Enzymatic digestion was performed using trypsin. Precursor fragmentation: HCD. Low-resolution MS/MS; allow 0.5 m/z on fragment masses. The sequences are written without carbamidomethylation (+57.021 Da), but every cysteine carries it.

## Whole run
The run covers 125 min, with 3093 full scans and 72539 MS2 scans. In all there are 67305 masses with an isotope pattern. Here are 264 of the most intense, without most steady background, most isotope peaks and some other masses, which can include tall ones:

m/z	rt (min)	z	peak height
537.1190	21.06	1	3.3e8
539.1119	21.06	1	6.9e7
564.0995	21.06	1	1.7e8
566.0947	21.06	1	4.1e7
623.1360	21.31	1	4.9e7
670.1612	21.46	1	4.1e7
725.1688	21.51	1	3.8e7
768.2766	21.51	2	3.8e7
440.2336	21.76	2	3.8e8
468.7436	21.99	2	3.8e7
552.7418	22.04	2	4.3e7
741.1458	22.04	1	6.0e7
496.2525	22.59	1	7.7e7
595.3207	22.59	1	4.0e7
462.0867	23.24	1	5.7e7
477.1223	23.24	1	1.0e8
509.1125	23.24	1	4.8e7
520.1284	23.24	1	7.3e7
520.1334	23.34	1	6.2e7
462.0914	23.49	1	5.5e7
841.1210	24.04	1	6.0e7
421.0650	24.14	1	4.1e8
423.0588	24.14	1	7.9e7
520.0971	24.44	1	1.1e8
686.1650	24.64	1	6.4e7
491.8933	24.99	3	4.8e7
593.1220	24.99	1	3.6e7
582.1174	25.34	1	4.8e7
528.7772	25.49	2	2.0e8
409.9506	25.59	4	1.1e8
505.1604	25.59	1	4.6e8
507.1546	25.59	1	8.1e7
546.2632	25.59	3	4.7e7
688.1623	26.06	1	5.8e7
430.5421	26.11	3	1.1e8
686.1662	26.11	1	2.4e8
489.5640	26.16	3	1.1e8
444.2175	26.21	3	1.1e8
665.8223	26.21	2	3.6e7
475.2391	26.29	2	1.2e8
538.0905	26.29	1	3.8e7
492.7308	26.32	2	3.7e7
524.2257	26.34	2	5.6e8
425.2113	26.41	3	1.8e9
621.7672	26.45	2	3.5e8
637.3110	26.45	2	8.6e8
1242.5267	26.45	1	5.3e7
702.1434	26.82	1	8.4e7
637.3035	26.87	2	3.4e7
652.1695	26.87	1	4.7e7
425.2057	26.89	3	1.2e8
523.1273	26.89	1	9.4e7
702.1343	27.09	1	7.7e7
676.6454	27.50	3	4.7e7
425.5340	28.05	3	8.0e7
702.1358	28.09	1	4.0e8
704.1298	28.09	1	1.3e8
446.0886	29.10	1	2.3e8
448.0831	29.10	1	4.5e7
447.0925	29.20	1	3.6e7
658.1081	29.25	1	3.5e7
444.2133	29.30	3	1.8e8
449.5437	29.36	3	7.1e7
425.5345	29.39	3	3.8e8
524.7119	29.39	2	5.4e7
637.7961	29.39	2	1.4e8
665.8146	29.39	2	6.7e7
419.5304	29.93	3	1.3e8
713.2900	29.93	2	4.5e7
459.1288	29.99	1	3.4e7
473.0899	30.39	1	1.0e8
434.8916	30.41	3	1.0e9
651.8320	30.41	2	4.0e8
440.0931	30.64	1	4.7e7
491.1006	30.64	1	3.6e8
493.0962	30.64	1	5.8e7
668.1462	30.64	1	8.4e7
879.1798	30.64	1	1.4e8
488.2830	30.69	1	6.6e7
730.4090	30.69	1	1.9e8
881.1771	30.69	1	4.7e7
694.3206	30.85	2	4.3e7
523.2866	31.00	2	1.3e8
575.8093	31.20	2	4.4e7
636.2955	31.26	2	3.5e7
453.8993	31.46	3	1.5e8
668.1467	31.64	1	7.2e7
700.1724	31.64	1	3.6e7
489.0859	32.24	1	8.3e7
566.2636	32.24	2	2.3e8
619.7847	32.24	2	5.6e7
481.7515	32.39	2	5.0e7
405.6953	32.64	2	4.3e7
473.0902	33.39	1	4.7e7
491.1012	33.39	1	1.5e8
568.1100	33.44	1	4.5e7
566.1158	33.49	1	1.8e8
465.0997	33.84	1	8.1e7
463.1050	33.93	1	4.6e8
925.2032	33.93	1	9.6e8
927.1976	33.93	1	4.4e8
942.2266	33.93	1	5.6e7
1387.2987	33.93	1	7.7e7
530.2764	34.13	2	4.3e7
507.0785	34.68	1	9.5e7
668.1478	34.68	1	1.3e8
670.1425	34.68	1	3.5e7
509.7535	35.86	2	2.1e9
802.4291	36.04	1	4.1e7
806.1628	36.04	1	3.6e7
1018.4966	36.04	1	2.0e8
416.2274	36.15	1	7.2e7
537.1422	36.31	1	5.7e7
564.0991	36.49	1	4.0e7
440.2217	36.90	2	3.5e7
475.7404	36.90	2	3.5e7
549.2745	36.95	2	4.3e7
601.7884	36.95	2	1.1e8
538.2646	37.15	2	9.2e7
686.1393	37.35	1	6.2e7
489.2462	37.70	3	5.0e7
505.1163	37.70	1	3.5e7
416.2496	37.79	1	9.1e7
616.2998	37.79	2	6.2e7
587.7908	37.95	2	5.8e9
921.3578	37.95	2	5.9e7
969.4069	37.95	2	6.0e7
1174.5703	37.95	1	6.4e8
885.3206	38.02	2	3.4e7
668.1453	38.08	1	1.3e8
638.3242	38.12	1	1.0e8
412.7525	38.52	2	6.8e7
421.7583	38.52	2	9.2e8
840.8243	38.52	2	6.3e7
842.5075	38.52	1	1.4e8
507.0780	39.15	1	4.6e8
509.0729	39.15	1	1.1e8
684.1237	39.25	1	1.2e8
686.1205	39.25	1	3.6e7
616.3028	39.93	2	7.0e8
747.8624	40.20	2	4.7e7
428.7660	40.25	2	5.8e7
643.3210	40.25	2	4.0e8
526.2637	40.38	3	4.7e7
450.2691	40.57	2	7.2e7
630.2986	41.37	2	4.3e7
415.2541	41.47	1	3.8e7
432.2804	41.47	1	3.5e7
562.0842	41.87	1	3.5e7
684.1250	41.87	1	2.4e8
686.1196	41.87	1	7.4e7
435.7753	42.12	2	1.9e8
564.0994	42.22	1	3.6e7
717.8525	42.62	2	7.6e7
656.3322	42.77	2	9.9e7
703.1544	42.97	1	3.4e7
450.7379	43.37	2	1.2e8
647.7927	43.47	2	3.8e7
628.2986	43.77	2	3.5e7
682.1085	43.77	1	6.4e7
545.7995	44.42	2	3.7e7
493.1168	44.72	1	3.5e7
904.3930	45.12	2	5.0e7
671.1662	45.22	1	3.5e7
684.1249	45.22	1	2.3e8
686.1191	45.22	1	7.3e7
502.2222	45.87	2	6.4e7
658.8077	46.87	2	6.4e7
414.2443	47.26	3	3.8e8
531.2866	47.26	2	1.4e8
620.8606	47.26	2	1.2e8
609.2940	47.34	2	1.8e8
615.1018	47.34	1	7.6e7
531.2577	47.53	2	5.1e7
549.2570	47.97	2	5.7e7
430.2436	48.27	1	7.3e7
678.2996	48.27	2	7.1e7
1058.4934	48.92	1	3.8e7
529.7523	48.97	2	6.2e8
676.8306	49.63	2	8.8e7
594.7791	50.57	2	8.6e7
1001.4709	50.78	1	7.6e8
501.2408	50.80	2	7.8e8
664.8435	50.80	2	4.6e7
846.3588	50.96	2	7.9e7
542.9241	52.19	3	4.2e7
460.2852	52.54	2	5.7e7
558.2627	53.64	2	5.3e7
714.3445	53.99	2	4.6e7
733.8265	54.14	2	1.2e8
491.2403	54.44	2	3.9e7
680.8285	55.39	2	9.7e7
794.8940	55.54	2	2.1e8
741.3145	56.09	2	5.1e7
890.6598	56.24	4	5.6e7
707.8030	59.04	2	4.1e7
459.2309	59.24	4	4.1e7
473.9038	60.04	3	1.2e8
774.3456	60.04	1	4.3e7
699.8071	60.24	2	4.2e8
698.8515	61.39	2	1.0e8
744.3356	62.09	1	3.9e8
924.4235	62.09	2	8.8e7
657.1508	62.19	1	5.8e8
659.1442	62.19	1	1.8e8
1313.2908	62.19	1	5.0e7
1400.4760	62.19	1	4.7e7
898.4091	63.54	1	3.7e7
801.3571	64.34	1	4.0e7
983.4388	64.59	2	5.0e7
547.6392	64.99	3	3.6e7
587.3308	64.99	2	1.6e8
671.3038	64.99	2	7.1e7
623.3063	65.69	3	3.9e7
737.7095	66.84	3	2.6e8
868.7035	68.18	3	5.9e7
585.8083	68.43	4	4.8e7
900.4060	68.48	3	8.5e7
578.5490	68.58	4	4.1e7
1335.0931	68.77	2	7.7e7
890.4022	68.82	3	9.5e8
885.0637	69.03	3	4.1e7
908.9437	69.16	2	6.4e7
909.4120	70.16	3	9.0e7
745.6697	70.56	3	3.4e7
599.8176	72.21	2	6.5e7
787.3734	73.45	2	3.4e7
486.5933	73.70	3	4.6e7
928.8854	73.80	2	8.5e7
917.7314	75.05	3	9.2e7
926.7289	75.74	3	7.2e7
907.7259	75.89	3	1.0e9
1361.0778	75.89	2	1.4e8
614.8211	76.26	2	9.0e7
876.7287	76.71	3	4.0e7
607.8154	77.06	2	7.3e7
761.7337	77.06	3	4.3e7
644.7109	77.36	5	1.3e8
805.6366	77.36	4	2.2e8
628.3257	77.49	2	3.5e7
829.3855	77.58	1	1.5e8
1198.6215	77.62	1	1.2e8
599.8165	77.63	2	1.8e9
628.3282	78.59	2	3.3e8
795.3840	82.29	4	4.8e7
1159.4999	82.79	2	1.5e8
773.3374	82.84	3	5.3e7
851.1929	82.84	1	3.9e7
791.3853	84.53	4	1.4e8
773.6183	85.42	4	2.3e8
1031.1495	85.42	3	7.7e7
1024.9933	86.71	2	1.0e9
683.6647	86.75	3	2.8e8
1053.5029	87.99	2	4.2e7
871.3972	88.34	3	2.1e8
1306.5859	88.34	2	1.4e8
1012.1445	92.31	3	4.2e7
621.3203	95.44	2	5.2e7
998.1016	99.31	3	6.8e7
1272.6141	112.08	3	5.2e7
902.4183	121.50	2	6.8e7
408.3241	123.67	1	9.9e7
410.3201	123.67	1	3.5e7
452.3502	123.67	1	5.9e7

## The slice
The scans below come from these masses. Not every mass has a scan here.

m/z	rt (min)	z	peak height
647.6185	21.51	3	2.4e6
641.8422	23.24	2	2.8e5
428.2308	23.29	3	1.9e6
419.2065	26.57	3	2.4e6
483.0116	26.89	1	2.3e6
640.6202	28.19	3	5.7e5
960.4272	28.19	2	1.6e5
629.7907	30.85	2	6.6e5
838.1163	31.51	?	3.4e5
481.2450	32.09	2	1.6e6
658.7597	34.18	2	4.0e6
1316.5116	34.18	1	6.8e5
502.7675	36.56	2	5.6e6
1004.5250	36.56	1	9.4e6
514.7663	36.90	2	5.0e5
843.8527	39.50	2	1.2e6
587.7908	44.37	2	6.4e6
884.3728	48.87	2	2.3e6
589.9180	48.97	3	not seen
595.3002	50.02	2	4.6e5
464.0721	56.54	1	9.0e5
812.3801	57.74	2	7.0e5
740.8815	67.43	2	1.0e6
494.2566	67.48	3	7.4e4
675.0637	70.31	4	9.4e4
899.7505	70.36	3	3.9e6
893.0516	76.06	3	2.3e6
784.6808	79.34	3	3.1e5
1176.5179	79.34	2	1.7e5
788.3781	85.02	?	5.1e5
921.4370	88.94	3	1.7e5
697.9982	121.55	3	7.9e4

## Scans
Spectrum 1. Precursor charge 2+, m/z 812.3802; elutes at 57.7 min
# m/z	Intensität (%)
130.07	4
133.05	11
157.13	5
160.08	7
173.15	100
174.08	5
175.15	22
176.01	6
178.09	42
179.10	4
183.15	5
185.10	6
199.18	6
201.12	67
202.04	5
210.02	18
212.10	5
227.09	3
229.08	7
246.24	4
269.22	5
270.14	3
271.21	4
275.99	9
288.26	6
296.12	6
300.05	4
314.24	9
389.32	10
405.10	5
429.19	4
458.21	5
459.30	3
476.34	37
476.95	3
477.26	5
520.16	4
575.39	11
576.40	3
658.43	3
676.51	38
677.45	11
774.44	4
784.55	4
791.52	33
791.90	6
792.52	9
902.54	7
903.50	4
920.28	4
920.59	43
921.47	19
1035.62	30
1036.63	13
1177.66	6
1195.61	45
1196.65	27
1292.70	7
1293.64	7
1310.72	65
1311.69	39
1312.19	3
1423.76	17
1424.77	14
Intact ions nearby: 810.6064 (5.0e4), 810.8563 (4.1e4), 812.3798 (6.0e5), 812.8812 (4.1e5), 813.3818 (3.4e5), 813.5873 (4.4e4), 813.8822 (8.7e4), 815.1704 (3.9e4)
Match: SLLDCDEDTVSTIR
How sure: high
Other candidates: -
Identified fragments:
| m/z | ion |
|---|---|
| 175.15 | y1 |
| 288.26 | y2 |
| 389.32 | y3 |
| 476.34 | y4 |
| 575.39 | y5 |
| 676.51 | y6 |
| 791.52 | y7 |
| 920.59 | y8 |
| 1035.62 | y9 |
| 1195.61 | y10 |
| 1310.72 | y11 |
| 1423.76 | y12 |
| 201.12 | b2 |
| 314.24 | b3 |
| 429.19 | b4 |
| 157.13 | y1-H2O |
| 271.21 | y2-NH3 |
| 658.43 | y6-H2O |
| 774.44 | y7-NH3 |
| 902.54 | y8-H2O |
| 1177.66 | y10-H2O |
| 1292.70 | y11-H2O |
| 183.15 | b2-H2O |
| 173.15 | a2 |
| 576.40 | y5 13C |
| 677.45 | y6 13C |
| 921.47 | y8 13C |
| 1036.63 | y9 13C |
| 1196.65 | y10 13C |
| 1311.69 | y11 13C |
| 1424.77 | y12 13C |

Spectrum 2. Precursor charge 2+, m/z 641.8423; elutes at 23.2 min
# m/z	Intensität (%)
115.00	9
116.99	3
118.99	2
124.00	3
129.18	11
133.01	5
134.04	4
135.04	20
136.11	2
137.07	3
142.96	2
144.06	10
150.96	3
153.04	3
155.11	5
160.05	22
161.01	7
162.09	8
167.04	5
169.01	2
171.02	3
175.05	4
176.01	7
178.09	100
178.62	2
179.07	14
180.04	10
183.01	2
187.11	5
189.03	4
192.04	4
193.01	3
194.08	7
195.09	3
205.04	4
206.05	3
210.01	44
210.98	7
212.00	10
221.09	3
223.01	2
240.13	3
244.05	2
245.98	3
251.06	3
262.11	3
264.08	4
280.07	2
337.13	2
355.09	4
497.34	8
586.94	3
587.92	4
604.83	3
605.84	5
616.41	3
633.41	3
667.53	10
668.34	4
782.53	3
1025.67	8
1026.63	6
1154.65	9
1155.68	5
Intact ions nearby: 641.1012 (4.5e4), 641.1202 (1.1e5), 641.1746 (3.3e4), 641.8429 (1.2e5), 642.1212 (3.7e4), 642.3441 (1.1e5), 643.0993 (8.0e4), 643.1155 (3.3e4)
Match: KEGGEDGIPRPK
How sure: fairly high
Other candidates: -
Identified fragments:
| m/z | ion |
|---|---|
| 244.05 | y2 |
| 497.34 | y4 |
| 667.53 | y6 |
| 782.53 | y7 |
| 1025.67 | y10 |
| 1154.65 | y11 |
| 616.41 | b6 |
| 129.18 | y1-H2O |
| 240.13 | b2-H2O |
| 355.09 | b4-NH3 |
| 668.34 | y6 13C |
| 1026.63 | y10 13C |
| 1155.68 | y11 13C |

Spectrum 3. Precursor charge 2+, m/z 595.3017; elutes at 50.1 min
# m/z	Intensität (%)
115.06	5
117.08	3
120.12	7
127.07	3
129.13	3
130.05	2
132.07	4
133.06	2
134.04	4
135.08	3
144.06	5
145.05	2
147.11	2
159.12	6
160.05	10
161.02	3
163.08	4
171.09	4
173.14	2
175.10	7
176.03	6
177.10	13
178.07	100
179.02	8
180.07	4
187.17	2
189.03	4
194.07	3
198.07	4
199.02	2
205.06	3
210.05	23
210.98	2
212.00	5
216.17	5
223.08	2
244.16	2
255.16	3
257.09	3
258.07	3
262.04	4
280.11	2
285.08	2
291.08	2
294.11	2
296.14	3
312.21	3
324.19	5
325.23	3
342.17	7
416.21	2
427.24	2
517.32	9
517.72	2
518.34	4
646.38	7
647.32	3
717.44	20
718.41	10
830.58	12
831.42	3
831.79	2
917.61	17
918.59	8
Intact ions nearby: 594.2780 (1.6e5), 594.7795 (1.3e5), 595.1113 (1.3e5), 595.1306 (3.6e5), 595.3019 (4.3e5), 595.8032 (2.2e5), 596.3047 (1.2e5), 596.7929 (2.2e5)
Match: GSQSIAEGWVR
How sure: high
Other candidates: -
Identified fragments:
| m/z | ion |
|---|---|
| 175.10 | y1 |
| 517.32 | y4 |
| 646.38 | y5 |
| 717.44 | y6 |
| 830.58 | y7 |
| 917.61 | y8 |
| 127.07 | b2-H2O |
| 255.16 | b3-H2O |
| 342.17 | b4-H2O |
| 117.08 | a2 |
| 159.12 | immonium W |
| 647.32 | y5 13C |
| 718.41 | y6 13C |
| 831.42 | y7 13C |
| 918.59 | y8 13C |

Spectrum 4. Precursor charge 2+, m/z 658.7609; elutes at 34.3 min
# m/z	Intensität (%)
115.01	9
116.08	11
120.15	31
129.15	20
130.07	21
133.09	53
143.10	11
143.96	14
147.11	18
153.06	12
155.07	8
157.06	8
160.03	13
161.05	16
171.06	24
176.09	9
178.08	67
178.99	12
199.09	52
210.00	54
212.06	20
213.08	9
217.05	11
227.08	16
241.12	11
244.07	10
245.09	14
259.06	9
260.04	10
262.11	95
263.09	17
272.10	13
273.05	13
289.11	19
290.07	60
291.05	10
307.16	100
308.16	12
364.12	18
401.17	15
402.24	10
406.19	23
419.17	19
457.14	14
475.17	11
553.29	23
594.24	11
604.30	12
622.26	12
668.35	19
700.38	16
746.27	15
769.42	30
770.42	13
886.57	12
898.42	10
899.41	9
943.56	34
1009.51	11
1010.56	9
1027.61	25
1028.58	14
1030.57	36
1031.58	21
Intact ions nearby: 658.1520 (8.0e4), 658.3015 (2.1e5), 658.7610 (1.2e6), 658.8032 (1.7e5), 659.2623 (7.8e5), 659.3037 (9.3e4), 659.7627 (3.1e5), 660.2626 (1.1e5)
Match: CEEETDFVCK
How sure: high
Other candidates: -
Identified fragments:
| m/z | ion |
|---|---|
| 147.11 | y1 |
| 307.16 | y2 |
| 406.19 | y3 |
| 553.29 | y4 |
| 668.35 | y5 |
| 769.42 | y6 |
| 898.42 | y7 |
| 290.07 | b2 |
| 419.17 | b3 |
| 129.15 | y1-H2O |
| 130.07 | y1-NH3 |
| 289.11 | y2-H2O |
| 272.10 | b2-H2O |
| 401.17 | b3-H2O |
| 746.27 | b6-H2O |
| 133.09 | a1 |
| 262.11 | a2 |
| 120.15 | immonium F |
| 770.42 | y6 13C |

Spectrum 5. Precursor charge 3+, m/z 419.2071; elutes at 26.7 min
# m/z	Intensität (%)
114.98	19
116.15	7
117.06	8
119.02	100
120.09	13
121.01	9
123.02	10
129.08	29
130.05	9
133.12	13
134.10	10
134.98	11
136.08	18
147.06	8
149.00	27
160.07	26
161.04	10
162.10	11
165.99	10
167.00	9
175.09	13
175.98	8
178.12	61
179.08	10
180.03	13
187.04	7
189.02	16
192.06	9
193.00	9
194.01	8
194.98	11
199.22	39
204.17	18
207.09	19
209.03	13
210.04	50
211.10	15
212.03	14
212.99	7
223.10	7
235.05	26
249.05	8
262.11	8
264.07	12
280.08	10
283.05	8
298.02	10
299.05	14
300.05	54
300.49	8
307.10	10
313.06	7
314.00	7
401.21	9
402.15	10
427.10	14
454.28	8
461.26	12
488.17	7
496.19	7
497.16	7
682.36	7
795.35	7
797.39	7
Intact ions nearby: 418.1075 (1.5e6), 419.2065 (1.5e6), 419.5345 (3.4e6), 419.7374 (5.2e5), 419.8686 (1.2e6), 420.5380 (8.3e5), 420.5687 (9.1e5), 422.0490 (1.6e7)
Match: PTTPARGPGWDT
How sure: low
Other candidates: -
Identified fragments:
| m/z | ion |
|---|---|
| 235.05 | y2 |
| 199.22 | b2 |
| 300.05 | b3 |

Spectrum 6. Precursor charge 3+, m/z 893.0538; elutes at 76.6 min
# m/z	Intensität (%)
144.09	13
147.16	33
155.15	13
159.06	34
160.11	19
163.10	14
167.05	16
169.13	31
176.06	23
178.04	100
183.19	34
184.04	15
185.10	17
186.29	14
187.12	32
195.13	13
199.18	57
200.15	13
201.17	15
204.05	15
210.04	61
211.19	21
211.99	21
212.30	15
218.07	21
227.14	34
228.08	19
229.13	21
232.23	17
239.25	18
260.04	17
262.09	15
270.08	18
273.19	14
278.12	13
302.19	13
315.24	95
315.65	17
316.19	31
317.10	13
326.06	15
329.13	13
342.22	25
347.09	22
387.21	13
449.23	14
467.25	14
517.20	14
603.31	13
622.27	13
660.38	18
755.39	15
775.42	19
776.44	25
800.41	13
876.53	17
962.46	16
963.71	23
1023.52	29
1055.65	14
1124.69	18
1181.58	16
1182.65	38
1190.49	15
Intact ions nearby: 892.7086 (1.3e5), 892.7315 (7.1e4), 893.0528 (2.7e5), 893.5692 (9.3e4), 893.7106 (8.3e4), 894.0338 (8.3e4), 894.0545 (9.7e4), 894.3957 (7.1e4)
Match: unknown

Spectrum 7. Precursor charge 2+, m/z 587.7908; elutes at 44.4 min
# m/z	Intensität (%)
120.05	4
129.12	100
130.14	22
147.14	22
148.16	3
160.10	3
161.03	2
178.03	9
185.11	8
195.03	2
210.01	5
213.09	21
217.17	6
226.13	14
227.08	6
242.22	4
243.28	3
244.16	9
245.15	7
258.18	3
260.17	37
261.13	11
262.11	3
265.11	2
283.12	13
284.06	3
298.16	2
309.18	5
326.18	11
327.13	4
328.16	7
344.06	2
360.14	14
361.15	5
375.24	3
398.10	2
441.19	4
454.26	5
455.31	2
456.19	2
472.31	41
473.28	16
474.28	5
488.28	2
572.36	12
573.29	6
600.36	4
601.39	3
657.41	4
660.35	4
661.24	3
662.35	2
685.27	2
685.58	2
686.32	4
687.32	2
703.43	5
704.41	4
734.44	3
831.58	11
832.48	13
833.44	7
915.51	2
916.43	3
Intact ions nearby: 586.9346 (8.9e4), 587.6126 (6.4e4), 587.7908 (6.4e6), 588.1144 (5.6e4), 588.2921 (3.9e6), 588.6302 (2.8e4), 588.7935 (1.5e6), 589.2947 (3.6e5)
Match: [Carbamyl]-GDKPFDPDLK
How sure: medium
Other candidates: -
Identified fragments:
| m/z | ion |
|---|---|
| 147.14 | y1 |
| 260.17 | y2 |
| 375.24 | y3 |
| 472.31 | y4 |
| 734.44 | y6 |
| 831.58 | y7 |
| 344.06 | b3 |
| 441.19 | b4 |
| 703.43 | b6 |
| 915.51 | b8 |
| 129.12 | y1-H2O |
| 242.22 | y2-H2O |
| 454.26 | y4-H2O |
| 326.18 | b3-H2O |
| 685.27 | b6-H2O |
| 686.32 | b6-NH3 |
| 120.05 | immonium F |
| 473.28 | y4 13C |

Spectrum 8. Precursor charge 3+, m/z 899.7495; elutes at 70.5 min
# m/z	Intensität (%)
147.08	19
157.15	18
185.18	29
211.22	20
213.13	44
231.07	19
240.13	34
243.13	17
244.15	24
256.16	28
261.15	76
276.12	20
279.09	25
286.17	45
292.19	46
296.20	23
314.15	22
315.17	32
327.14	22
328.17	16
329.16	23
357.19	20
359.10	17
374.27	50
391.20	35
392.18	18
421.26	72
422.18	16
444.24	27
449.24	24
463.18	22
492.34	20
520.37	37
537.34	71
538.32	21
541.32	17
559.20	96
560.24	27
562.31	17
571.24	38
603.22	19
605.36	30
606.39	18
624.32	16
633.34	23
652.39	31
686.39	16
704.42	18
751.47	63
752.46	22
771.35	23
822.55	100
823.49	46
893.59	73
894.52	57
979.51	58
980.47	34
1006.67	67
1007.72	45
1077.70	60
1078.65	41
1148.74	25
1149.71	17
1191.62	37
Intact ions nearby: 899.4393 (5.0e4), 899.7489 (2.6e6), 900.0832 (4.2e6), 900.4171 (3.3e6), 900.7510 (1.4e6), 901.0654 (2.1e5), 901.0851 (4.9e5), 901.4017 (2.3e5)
Match: YKEPACDDPDTEQAALAAVDYINK
How sure: high
Other candidates: -
Identified fragments:
| m/z | ion |
|---|---|
| 261.15 | y2 |
| 374.27 | y3 |
| 537.34 | y4 |
| 652.39 | y5 |
| 751.47 | y6 |
| 822.55 | y7 |
| 893.59 | y8 |
| 1006.67 | y9 |
| 1077.70 | y10 |
| 1148.74 | y11 |
| 292.19 | b2 |
| 421.26 | b3 |
| 211.22 | b3(2+) |
| 979.51 | b8 |
| 1191.62 | b10 |
| 244.15 | y2-NH3 |
| 147.08 | y1 or b2(2+) |
| 422.18 | b3 13C |
| 538.32 | y4 13C |
| 752.46 | y6 13C |
| 823.49 | y7 13C |
| 980.47 | b8 13C |
| 1007.72 | y9 13C |
| 1078.65 | y10 13C |
| 1149.71 | y11 13C |

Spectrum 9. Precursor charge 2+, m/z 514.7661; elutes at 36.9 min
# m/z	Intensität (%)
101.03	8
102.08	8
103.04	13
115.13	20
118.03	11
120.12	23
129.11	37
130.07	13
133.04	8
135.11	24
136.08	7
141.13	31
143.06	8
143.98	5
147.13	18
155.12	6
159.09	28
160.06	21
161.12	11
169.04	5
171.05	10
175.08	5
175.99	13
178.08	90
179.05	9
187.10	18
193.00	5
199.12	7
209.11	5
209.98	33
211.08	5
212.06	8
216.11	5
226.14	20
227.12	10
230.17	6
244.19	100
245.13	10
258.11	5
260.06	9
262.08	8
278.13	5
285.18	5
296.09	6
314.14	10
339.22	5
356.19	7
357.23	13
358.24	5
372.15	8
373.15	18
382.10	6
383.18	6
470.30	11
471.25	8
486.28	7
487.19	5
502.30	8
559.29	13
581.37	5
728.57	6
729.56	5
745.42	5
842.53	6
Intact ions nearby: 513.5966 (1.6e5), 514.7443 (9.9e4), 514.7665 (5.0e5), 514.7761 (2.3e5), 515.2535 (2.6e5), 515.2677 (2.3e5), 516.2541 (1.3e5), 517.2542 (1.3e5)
Match: ADNEELLPK
How sure: high
Other candidates: -
Identified fragments:
| m/z | ion |
|---|---|
| 147.13 | y1 |
| 244.19 | y2 |
| 357.23 | y3 |
| 470.30 | y4 |
| 728.57 | y6 |
| 842.53 | y7 |
| 187.10 | b2 |
| 559.29 | b5 |
| 129.11 | y1-H2O |
| 226.14 | y2-H2O |
| 339.22 | y3-H2O |
| 581.37 | y5-H2O |
| 169.04 | b2-H2O |
| 159.09 | a2 |

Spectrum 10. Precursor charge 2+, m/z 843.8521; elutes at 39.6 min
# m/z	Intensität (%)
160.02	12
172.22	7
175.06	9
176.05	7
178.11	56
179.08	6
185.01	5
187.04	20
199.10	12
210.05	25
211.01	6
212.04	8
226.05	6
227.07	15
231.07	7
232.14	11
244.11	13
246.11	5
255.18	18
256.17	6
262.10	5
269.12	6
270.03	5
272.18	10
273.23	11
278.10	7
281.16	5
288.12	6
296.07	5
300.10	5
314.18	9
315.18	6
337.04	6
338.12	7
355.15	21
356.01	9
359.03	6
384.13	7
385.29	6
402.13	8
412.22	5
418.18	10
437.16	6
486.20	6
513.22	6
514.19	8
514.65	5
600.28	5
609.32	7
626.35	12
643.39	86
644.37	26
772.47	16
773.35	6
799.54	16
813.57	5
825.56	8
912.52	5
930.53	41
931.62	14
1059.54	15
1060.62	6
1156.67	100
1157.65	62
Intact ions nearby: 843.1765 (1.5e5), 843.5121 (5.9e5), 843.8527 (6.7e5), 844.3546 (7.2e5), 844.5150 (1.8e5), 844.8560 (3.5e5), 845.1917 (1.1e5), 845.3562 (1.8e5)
Match: DDGGGEPESAEPQWGR
How sure: high
Other candidates: -
Identified fragments:
| m/z | ion |
|---|---|
| 175.06 | y1 |
| 232.14 | y2 |
| 418.18 | y3 |
| 643.39 | y5 |
| 772.47 | y6 |
| 930.53 | y8 |
| 1059.54 | y9 |
| 1156.67 | y10 |
| 231.07 | b2 |
| 288.12 | b3 |
| 402.13 | b5 |
| 626.35 | y5-NH3 |
| 912.52 | y8-H2O |
| 384.13 | b5-H2O |
| 513.22 | b6-H2O |
| 600.28 | a7 |
| 644.37 | y5 13C |
| 773.35 | y6 13C |
| 931.62 | y8 13C |
| 1060.62 | y9 13C |
| 1157.65 | y10 13C |

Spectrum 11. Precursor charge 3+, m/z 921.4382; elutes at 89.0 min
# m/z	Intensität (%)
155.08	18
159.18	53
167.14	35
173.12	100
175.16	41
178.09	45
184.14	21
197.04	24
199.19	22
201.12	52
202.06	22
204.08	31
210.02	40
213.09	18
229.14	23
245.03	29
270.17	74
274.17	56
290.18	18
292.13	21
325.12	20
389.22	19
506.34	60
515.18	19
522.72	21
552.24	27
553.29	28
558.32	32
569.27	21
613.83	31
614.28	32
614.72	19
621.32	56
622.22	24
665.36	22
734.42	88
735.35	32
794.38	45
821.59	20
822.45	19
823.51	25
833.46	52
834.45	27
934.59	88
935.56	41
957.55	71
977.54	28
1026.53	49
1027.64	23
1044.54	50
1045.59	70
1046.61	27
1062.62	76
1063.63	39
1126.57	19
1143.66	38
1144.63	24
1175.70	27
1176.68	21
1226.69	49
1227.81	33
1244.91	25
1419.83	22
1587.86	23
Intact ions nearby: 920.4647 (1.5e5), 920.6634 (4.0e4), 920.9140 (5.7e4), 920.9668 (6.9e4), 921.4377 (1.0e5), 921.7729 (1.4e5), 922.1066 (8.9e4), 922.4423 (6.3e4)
Match: LEDHGLEYSVTVEDLQTVLDSEDR
How sure: high
Other candidates: -
Identified fragments:
| m/z | ion |
|---|---|
| 175.16 | y1 |
| 290.18 | y2 |
| 506.34 | y4 |
| 621.32 | y5 |
| 734.42 | y6 |
| 833.46 | y7 |
| 934.59 | y8 |
| 1062.62 | y9 |
| 1175.70 | y10 |
| 1419.83 | y12 |
| 552.24 | b5 |
| 665.36 | b6 |
| 957.55 | b8 |
| 1044.54 | b9 |
| 522.72 | b9(2+) |
| 1143.66 | b10 |
| 1587.86 | b14 |
| 1045.59 | y9-NH3 |
| 1026.53 | b9-H2O |
| 1226.69 | b11-H2O |
| 794.38 | b7 or b14(2+) |
| 622.22 | y5 13C |
| 735.35 | y6 13C |
| 834.45 | y7 13C |
| 935.56 | y8 13C |
| 1027.64 | b9-H2O 13C |
| 1046.61 | y9-NH3 13C |
| 1063.63 | y9 13C |
| 1144.63 | b10 13C |
| 1176.68 | y10 13C |
| 1227.81 | b11-H2O 13C |

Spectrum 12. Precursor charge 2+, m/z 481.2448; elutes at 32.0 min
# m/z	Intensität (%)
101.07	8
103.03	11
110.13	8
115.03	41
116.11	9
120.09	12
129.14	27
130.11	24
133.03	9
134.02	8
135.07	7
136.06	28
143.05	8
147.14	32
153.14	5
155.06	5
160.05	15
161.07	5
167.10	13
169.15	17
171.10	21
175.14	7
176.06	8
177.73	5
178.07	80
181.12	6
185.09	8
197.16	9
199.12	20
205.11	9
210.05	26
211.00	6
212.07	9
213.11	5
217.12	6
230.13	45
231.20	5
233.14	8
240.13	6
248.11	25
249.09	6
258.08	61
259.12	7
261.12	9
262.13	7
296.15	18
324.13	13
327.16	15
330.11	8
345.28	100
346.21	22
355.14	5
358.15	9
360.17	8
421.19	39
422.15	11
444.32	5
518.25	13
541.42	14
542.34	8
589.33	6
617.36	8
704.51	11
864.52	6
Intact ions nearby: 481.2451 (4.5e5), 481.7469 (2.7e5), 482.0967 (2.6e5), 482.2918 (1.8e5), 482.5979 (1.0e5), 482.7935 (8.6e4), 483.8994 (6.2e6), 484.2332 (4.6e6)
Match: PCYPVPTK
How sure: high
Other candidates: -
Identified fragments:
| m/z | ion |
|---|---|
| 147.14 | y1 |
| 248.11 | y2 |
| 345.28 | y3 |
| 444.32 | y4 |
| 541.42 | y5 |
| 704.51 | y6 |
| 864.52 | y7 |
| 258.08 | b2 |
| 421.19 | b3 |
| 518.25 | b4 |
| 617.36 | b5 |
| 129.14 | y1-H2O |
| 240.13 | b2-H2O |
| 230.13 | a2 |
| 589.33 | a5 |
| 136.06 | immonium Y |
| 422.15 | b3 13C |

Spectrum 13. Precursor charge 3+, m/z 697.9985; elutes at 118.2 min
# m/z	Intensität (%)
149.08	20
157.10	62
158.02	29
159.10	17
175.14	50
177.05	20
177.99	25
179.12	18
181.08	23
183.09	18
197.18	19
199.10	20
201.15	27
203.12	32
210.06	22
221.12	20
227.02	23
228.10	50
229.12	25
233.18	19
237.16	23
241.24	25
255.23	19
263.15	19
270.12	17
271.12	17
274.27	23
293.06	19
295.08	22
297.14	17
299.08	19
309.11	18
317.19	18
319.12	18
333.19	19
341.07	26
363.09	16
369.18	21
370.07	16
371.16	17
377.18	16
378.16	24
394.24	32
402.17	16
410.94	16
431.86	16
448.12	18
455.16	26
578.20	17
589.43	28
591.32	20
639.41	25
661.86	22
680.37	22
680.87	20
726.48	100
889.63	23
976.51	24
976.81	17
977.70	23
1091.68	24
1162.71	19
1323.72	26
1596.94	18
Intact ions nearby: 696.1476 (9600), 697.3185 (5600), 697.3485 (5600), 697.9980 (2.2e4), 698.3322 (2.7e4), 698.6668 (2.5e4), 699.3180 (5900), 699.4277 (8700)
Match: not identified

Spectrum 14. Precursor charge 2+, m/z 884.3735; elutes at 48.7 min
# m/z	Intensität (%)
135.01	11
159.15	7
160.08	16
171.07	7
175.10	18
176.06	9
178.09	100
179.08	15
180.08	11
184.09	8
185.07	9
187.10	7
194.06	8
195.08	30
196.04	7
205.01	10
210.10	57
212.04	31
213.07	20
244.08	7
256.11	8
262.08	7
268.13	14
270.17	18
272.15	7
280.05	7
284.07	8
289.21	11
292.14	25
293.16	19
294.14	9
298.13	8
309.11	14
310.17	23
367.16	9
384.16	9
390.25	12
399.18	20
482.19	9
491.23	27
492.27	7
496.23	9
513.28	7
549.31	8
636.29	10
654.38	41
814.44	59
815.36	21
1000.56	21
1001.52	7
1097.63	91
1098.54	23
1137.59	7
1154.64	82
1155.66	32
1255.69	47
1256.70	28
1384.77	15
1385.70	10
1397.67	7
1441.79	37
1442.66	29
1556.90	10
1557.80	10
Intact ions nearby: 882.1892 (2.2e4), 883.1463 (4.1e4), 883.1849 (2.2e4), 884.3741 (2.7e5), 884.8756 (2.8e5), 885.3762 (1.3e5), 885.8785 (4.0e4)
Match: NPDGETGPWCYTTNR
How sure: high
Other candidates: -
Identified fragments:
| m/z | ion |
|---|---|
| 175.10 | y1 |
| 289.21 | y2 |
| 390.25 | y3 |
| 491.23 | y4 |
| 654.38 | y5 |
| 814.44 | y6 |
| 1000.56 | y7 |
| 1097.63 | y8 |
| 549.31 | y8(2+) |
| 1154.64 | y9 |
| 1255.69 | y10 |
| 1384.77 | y11 |
| 1441.79 | y12 |
| 1556.90 | y13 |
| 212.04 | b2 |
| 384.16 | b4 |
| 513.28 | b5 |
| 272.15 | y2-NH3 |
| 1137.59 | y9-NH3 |
| 194.06 | b2-H2O |
| 195.08 | b2-NH3 |
| 309.11 | b3-H2O |
| 310.17 | b3-NH3 |
| 367.16 | b4-NH3 |
| 496.23 | b5-NH3 |
| 184.09 | a2 |
| 159.15 | immonium W |
| 492.27 | y4 13C |
| 815.36 | y6 13C |
| 1001.52 | y7 13C |
| 1098.54 | y8 13C |
| 1155.66 | y9 13C |
| 1256.70 | y10 13C |
| 1385.70 | y11 13C |
| 1442.66 | y12 13C |
| 1557.80 | y13 13C |

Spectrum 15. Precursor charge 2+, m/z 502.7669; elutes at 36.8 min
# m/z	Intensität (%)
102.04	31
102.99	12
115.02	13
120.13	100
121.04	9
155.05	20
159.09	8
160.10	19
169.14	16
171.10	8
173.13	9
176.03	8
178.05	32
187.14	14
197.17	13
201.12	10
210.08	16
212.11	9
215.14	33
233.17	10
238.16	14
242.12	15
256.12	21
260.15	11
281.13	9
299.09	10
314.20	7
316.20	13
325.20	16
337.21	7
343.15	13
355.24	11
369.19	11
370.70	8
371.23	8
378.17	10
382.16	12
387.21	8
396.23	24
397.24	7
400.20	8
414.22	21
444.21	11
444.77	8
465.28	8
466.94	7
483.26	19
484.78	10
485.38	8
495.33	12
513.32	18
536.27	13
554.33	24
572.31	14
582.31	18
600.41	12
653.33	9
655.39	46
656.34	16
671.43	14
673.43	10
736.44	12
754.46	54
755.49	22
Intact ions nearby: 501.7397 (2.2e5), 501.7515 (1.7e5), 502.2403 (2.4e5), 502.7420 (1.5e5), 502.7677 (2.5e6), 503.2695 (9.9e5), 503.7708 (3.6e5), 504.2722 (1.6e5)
Match: VPGTSASATLT
How sure: high
Other candidates: -
Identified fragments:
| m/z | ion |
|---|---|
| 120.13 | y1 |
| 233.17 | y2 |
| 197.17 | b2 |
| 355.24 | b4 |
| 513.32 | b6 |
| 600.41 | b7 |
| 671.43 | b8 |
| 215.14 | y2-H2O |
| 316.20 | y3-H2O |
| 337.21 | b4-H2O |
| 495.33 | b6-H2O |
| 582.31 | b7-H2O |
| 653.33 | b8-H2O |
| 754.46 | b9-H2O |
| 169.14 | a2 |
| 485.38 | a6 |
| 755.49 | b9-H2O 13C |

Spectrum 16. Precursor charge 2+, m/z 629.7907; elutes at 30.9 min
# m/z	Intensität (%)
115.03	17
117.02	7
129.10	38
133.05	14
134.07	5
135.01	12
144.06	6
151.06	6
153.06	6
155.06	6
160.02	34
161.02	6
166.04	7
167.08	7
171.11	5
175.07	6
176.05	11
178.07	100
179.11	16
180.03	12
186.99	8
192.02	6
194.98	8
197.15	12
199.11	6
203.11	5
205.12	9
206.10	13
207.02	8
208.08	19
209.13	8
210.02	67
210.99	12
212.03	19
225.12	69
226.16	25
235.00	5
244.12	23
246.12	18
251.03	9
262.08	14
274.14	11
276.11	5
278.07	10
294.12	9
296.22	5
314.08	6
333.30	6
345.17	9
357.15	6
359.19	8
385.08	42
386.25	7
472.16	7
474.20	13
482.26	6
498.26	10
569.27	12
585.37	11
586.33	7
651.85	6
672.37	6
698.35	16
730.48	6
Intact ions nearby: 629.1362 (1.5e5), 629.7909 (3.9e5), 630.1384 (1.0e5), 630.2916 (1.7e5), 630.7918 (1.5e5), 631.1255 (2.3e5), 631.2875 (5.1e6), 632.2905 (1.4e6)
Match: SHCIAEIDKDA
How sure: high
Other candidates: -
Identified fragments:
| m/z | ion |
|---|---|
| 205.12 | y2 |
| 333.30 | y3 |
| 225.12 | b2 |
| 385.08 | b3 |
| 498.26 | b4 |
| 569.27 | b5 |
| 698.35 | b6 |
| 186.99 | y2-H2O |
| 672.37 | y6-H2O |
| 197.15 | a2 |
| 357.15 | a3 |
| 386.25 | b3 13C |

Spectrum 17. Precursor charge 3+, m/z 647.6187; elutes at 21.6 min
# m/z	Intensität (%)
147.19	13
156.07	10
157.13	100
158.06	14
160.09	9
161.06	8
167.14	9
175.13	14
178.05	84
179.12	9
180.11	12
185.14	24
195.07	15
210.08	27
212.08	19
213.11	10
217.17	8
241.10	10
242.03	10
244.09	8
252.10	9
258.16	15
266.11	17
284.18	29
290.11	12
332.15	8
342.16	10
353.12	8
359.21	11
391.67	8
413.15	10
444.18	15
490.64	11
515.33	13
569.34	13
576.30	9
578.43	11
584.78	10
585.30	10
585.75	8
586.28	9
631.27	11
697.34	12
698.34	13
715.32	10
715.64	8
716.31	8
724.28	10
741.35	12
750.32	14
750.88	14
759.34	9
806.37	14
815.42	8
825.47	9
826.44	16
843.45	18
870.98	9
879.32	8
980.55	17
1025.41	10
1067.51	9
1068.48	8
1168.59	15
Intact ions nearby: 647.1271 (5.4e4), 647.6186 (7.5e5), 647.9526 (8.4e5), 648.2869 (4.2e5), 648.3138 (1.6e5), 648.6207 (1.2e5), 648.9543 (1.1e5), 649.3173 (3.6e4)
Match: AIQETDDTSHQEAACHK
How sure: high
Other candidates: -
Identified fragments:
| m/z | ion |
|---|---|
| 147.19 | y1 |
| 284.18 | y2 |
| 444.18 | y3 |
| 515.33 | y4 |
| 258.16 | y4(2+) |
| 715.32 | y6 |
| 843.45 | y7 |
| 980.55 | y8 |
| 1067.51 | y9 |
| 1168.59 | y10 |
| 584.78 | y10(2+) |
| 750.32 | y13(2+) |
| 185.14 | b2 |
| 569.34 | y5-NH3 |
| 697.34 | y6-H2O |
| 698.34 | y6-NH3 |
| 825.47 | y7-H2O |
| 826.44 | y7-NH3 |
| 167.14 | b2-H2O |
| 157.13 | a2 |

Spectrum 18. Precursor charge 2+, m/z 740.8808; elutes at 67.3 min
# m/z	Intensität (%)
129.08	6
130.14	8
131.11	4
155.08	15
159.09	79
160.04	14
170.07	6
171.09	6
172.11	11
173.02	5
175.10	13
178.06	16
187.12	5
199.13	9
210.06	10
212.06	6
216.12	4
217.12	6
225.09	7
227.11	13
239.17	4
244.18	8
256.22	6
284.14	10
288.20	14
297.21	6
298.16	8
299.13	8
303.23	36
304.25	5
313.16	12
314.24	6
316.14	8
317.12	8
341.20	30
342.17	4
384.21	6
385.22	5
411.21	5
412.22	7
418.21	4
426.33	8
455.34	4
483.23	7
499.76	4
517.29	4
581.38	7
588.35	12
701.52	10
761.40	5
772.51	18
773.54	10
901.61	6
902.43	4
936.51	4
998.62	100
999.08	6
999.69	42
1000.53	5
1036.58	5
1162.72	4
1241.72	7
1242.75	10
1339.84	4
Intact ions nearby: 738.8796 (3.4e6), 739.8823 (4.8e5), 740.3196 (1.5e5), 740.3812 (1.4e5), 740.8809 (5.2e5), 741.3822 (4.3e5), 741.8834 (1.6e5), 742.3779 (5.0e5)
Match: AAPGWPEALAVDGAR
How sure: high
Other candidates: -
Identified fragments:
| m/z | ion |
|---|---|
| 175.10 | y1 |
| 303.23 | y3 |
| 418.21 | y4 |
| 517.29 | y5 |
| 588.35 | y6 |
| 701.52 | y7 |
| 772.51 | y8 |
| 901.61 | y9 |
| 998.62 | y10 |
| 499.76 | y10(2+) |
| 1241.72 | y12 |
| 297.21 | b4 |
| 483.23 | b5 |
| 455.34 | a5 |
| 936.51 | a10 |
| 159.09 | immonium W |
| 773.54 | y8 13C |
| 902.43 | y9 13C |

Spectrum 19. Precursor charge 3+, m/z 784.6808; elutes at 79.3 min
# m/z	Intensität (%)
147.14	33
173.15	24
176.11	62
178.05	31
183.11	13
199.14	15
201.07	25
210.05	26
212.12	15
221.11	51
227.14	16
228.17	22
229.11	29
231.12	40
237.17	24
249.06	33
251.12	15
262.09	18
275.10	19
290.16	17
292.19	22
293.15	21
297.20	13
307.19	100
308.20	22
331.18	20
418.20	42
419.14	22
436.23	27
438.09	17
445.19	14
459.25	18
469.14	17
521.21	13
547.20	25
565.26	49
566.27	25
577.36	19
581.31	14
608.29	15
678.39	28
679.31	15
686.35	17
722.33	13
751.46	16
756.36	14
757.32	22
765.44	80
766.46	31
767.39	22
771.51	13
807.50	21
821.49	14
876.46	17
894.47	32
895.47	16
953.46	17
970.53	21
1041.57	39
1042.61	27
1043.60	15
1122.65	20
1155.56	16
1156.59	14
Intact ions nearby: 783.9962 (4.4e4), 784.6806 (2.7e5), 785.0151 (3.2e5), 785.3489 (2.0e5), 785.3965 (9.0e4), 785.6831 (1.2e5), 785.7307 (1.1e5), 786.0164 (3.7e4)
Match: FTYGGCLGNLNNFESLEECK
How sure: high
Other candidates: -
Identified fragments:
| m/z | ion |
|---|---|
| 147.14 | y1 |
| 307.19 | y2 |
| 436.23 | y3 |
| 565.26 | y4 |
| 678.39 | y5 |
| 765.44 | y6 |
| 894.47 | y7 |
| 1041.57 | y8 |
| 1155.56 | y9 |
| 249.06 | b2 |
| 469.14 | b4 |
| 686.35 | b6 |
| 970.53 | b9 |
| 290.16 | y2-NH3 |
| 418.20 | y3-H2O |
| 876.46 | y7-H2O |
| 231.12 | b2-H2O |
| 953.46 | b9-NH3 |
| 221.11 | a2 |
| 679.31 | y5 13C |
| 766.46 | y6 13C |
| 895.47 | y7 13C |
| 1042.61 | y8 13C |
| 1156.59 | y9 13C |

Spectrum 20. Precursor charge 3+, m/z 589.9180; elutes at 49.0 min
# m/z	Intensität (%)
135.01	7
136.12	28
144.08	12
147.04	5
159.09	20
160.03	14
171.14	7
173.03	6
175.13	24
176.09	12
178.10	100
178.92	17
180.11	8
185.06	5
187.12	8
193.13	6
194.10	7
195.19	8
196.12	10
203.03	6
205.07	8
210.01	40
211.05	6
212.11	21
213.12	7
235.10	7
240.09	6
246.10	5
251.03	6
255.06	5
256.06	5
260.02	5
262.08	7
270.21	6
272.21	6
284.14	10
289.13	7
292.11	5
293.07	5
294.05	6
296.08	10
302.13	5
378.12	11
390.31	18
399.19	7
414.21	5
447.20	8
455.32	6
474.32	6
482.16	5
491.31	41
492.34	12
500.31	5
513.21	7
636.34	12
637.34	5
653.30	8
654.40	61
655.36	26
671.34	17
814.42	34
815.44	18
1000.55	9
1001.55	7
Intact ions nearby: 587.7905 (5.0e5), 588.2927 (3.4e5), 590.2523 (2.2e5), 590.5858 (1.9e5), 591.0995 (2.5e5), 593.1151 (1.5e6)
Same neutral mass as scan 14, in a different charge state and at about the same time. Recurring here: that scan's b5, y1, y2, y3, y4, y5, y6 and y7.
Match: NPDGETGPWCYTTNR
How sure: high
Other candidates: -
Identified fragments:
| m/z | ion |
|---|---|
| 175.13 | y1 |
| 289.13 | y2 |
| 390.31 | y3 |
| 491.31 | y4 |
| 654.40 | y5 |
| 814.42 | y6 |
| 1000.55 | y7 |
| 212.11 | b2 |
| 513.21 | b5 |
| 671.34 | b7 |
| 272.21 | y2-NH3 |
| 474.32 | y4-NH3 |
| 636.34 | y5-H2O |
| 195.19 | b2-NH3 |
| 653.30 | b7-H2O |
| 136.12 | immonium Y |
| 159.09 | immonium W |
| 492.34 | y4 13C |
| 655.36 | y5 13C |
| 815.44 | y6 13C |
| 1001.55 | y7 13C |

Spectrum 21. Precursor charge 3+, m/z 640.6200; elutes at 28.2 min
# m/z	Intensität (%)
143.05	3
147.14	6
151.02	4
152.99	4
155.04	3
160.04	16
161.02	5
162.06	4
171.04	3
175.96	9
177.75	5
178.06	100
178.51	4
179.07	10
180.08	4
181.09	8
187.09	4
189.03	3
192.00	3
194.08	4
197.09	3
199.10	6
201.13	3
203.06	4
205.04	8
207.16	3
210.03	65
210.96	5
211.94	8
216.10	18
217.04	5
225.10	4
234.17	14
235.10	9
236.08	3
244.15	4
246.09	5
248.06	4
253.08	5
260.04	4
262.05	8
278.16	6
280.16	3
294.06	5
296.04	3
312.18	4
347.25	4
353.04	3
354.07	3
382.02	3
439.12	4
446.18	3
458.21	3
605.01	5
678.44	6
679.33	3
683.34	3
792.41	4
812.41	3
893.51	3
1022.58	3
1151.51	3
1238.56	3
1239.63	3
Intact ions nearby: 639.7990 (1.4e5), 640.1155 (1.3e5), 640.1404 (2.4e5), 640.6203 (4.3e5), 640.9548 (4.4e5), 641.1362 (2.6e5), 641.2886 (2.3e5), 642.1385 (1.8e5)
Match: SQLTDHSEETNSDELSK
How sure: fairly high
Other candidates: -
Identified fragments:
| m/z | ion |
|---|---|
| 147.14 | y1 |
| 234.17 | y2 |
| 347.25 | y3 |
| 678.44 | y6 |
| 792.41 | y7 |
| 893.51 | y8 |
| 1022.58 | y9 |
| 1151.51 | y10 |
| 1238.56 | y11 |
| 216.10 | b2 |
| 199.10 | b2-NH3 |
| 312.18 | b3-NH3 |
| 679.33 | y6 13C |

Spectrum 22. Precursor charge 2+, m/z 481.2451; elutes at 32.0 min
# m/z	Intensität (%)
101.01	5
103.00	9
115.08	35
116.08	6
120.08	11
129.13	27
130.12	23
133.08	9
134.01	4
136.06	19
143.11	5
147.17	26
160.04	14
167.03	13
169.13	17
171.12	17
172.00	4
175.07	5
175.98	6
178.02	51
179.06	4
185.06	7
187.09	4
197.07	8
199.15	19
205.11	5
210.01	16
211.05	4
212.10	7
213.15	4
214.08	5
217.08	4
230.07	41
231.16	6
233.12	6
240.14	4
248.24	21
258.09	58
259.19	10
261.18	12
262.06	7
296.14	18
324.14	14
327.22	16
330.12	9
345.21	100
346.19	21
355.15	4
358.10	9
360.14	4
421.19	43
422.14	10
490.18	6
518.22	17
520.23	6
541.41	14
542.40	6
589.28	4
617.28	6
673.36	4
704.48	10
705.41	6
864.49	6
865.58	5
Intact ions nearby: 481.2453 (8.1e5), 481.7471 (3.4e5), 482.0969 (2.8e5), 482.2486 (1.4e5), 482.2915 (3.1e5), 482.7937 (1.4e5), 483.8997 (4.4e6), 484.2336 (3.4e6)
Same precursor as scan 12 and at about the same time. The peaks in common include scan 12's b4, b5, y1, y2, y3, y5, y6 and y7.
Match: PCYPVPTK
How sure: high
Other candidates: -
Identified fragments:
| m/z | ion |
|---|---|
| 147.17 | y1 |
| 248.24 | y2 |
| 345.21 | y3 |
| 541.41 | y5 |
| 704.48 | y6 |
| 864.49 | y7 |
| 258.09 | b2 |
| 421.19 | b3 |
| 518.22 | b4 |
| 617.28 | b5 |
| 129.13 | y1-H2O |
| 327.22 | y3-H2O |
| 240.14 | b2-H2O |
| 230.07 | a2 |
| 589.28 | a5 |
| 136.06 | immonium Y |
| 422.14 | b3 13C |
| 542.40 | y5 13C |
| 705.41 | y6 13C |

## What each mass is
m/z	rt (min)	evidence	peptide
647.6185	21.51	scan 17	AIQETDDTSHQEAACHK
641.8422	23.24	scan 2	KEGGEDGIPRPK
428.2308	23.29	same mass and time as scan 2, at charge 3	KEGGEDGIPRPK
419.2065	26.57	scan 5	PTTPARGPGWDT (only a guess)
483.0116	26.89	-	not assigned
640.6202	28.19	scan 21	SQLTDHSEETNSDELSK
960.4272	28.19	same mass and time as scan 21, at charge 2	SQLTDHSEETNSDELSK
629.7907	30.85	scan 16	SHCIAEIDKDA
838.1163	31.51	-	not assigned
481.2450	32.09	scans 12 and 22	PCYPVPTK
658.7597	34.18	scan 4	CEEETDFVCK
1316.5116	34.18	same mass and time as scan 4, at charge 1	CEEETDFVCK
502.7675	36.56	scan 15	VPGTSASATLT
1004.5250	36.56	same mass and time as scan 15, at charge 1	VPGTSASATLT
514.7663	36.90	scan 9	ADNEELLPK
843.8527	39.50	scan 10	DDGGGEPESAEPQWGR
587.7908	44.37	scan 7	[Carbamyl]-GDKPFDPDLK (uncertain)
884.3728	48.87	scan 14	NPDGETGPWCYTTNR
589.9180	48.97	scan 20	NPDGETGPWCYTTNR
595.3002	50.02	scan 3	GSQSIAEGWVR
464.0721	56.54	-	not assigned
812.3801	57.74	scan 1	SLLDCDEDTVSTIR
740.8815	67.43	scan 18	AAPGWPEALAVDGAR
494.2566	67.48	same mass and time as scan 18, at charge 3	AAPGWPEALAVDGAR
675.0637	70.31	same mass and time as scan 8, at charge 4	YKEPACDDPDTEQAALAAVDYINK
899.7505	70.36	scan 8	YKEPACDDPDTEQAALAAVDYINK
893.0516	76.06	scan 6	not assigned
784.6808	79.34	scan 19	FTYGGCLGNLNNFESLEECK
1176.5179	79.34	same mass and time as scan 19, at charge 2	FTYGGCLGNLNNFESLEECK
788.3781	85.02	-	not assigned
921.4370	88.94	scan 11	LEDHGLEYSVTVEDLQTVLDSEDR
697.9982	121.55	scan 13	not assigned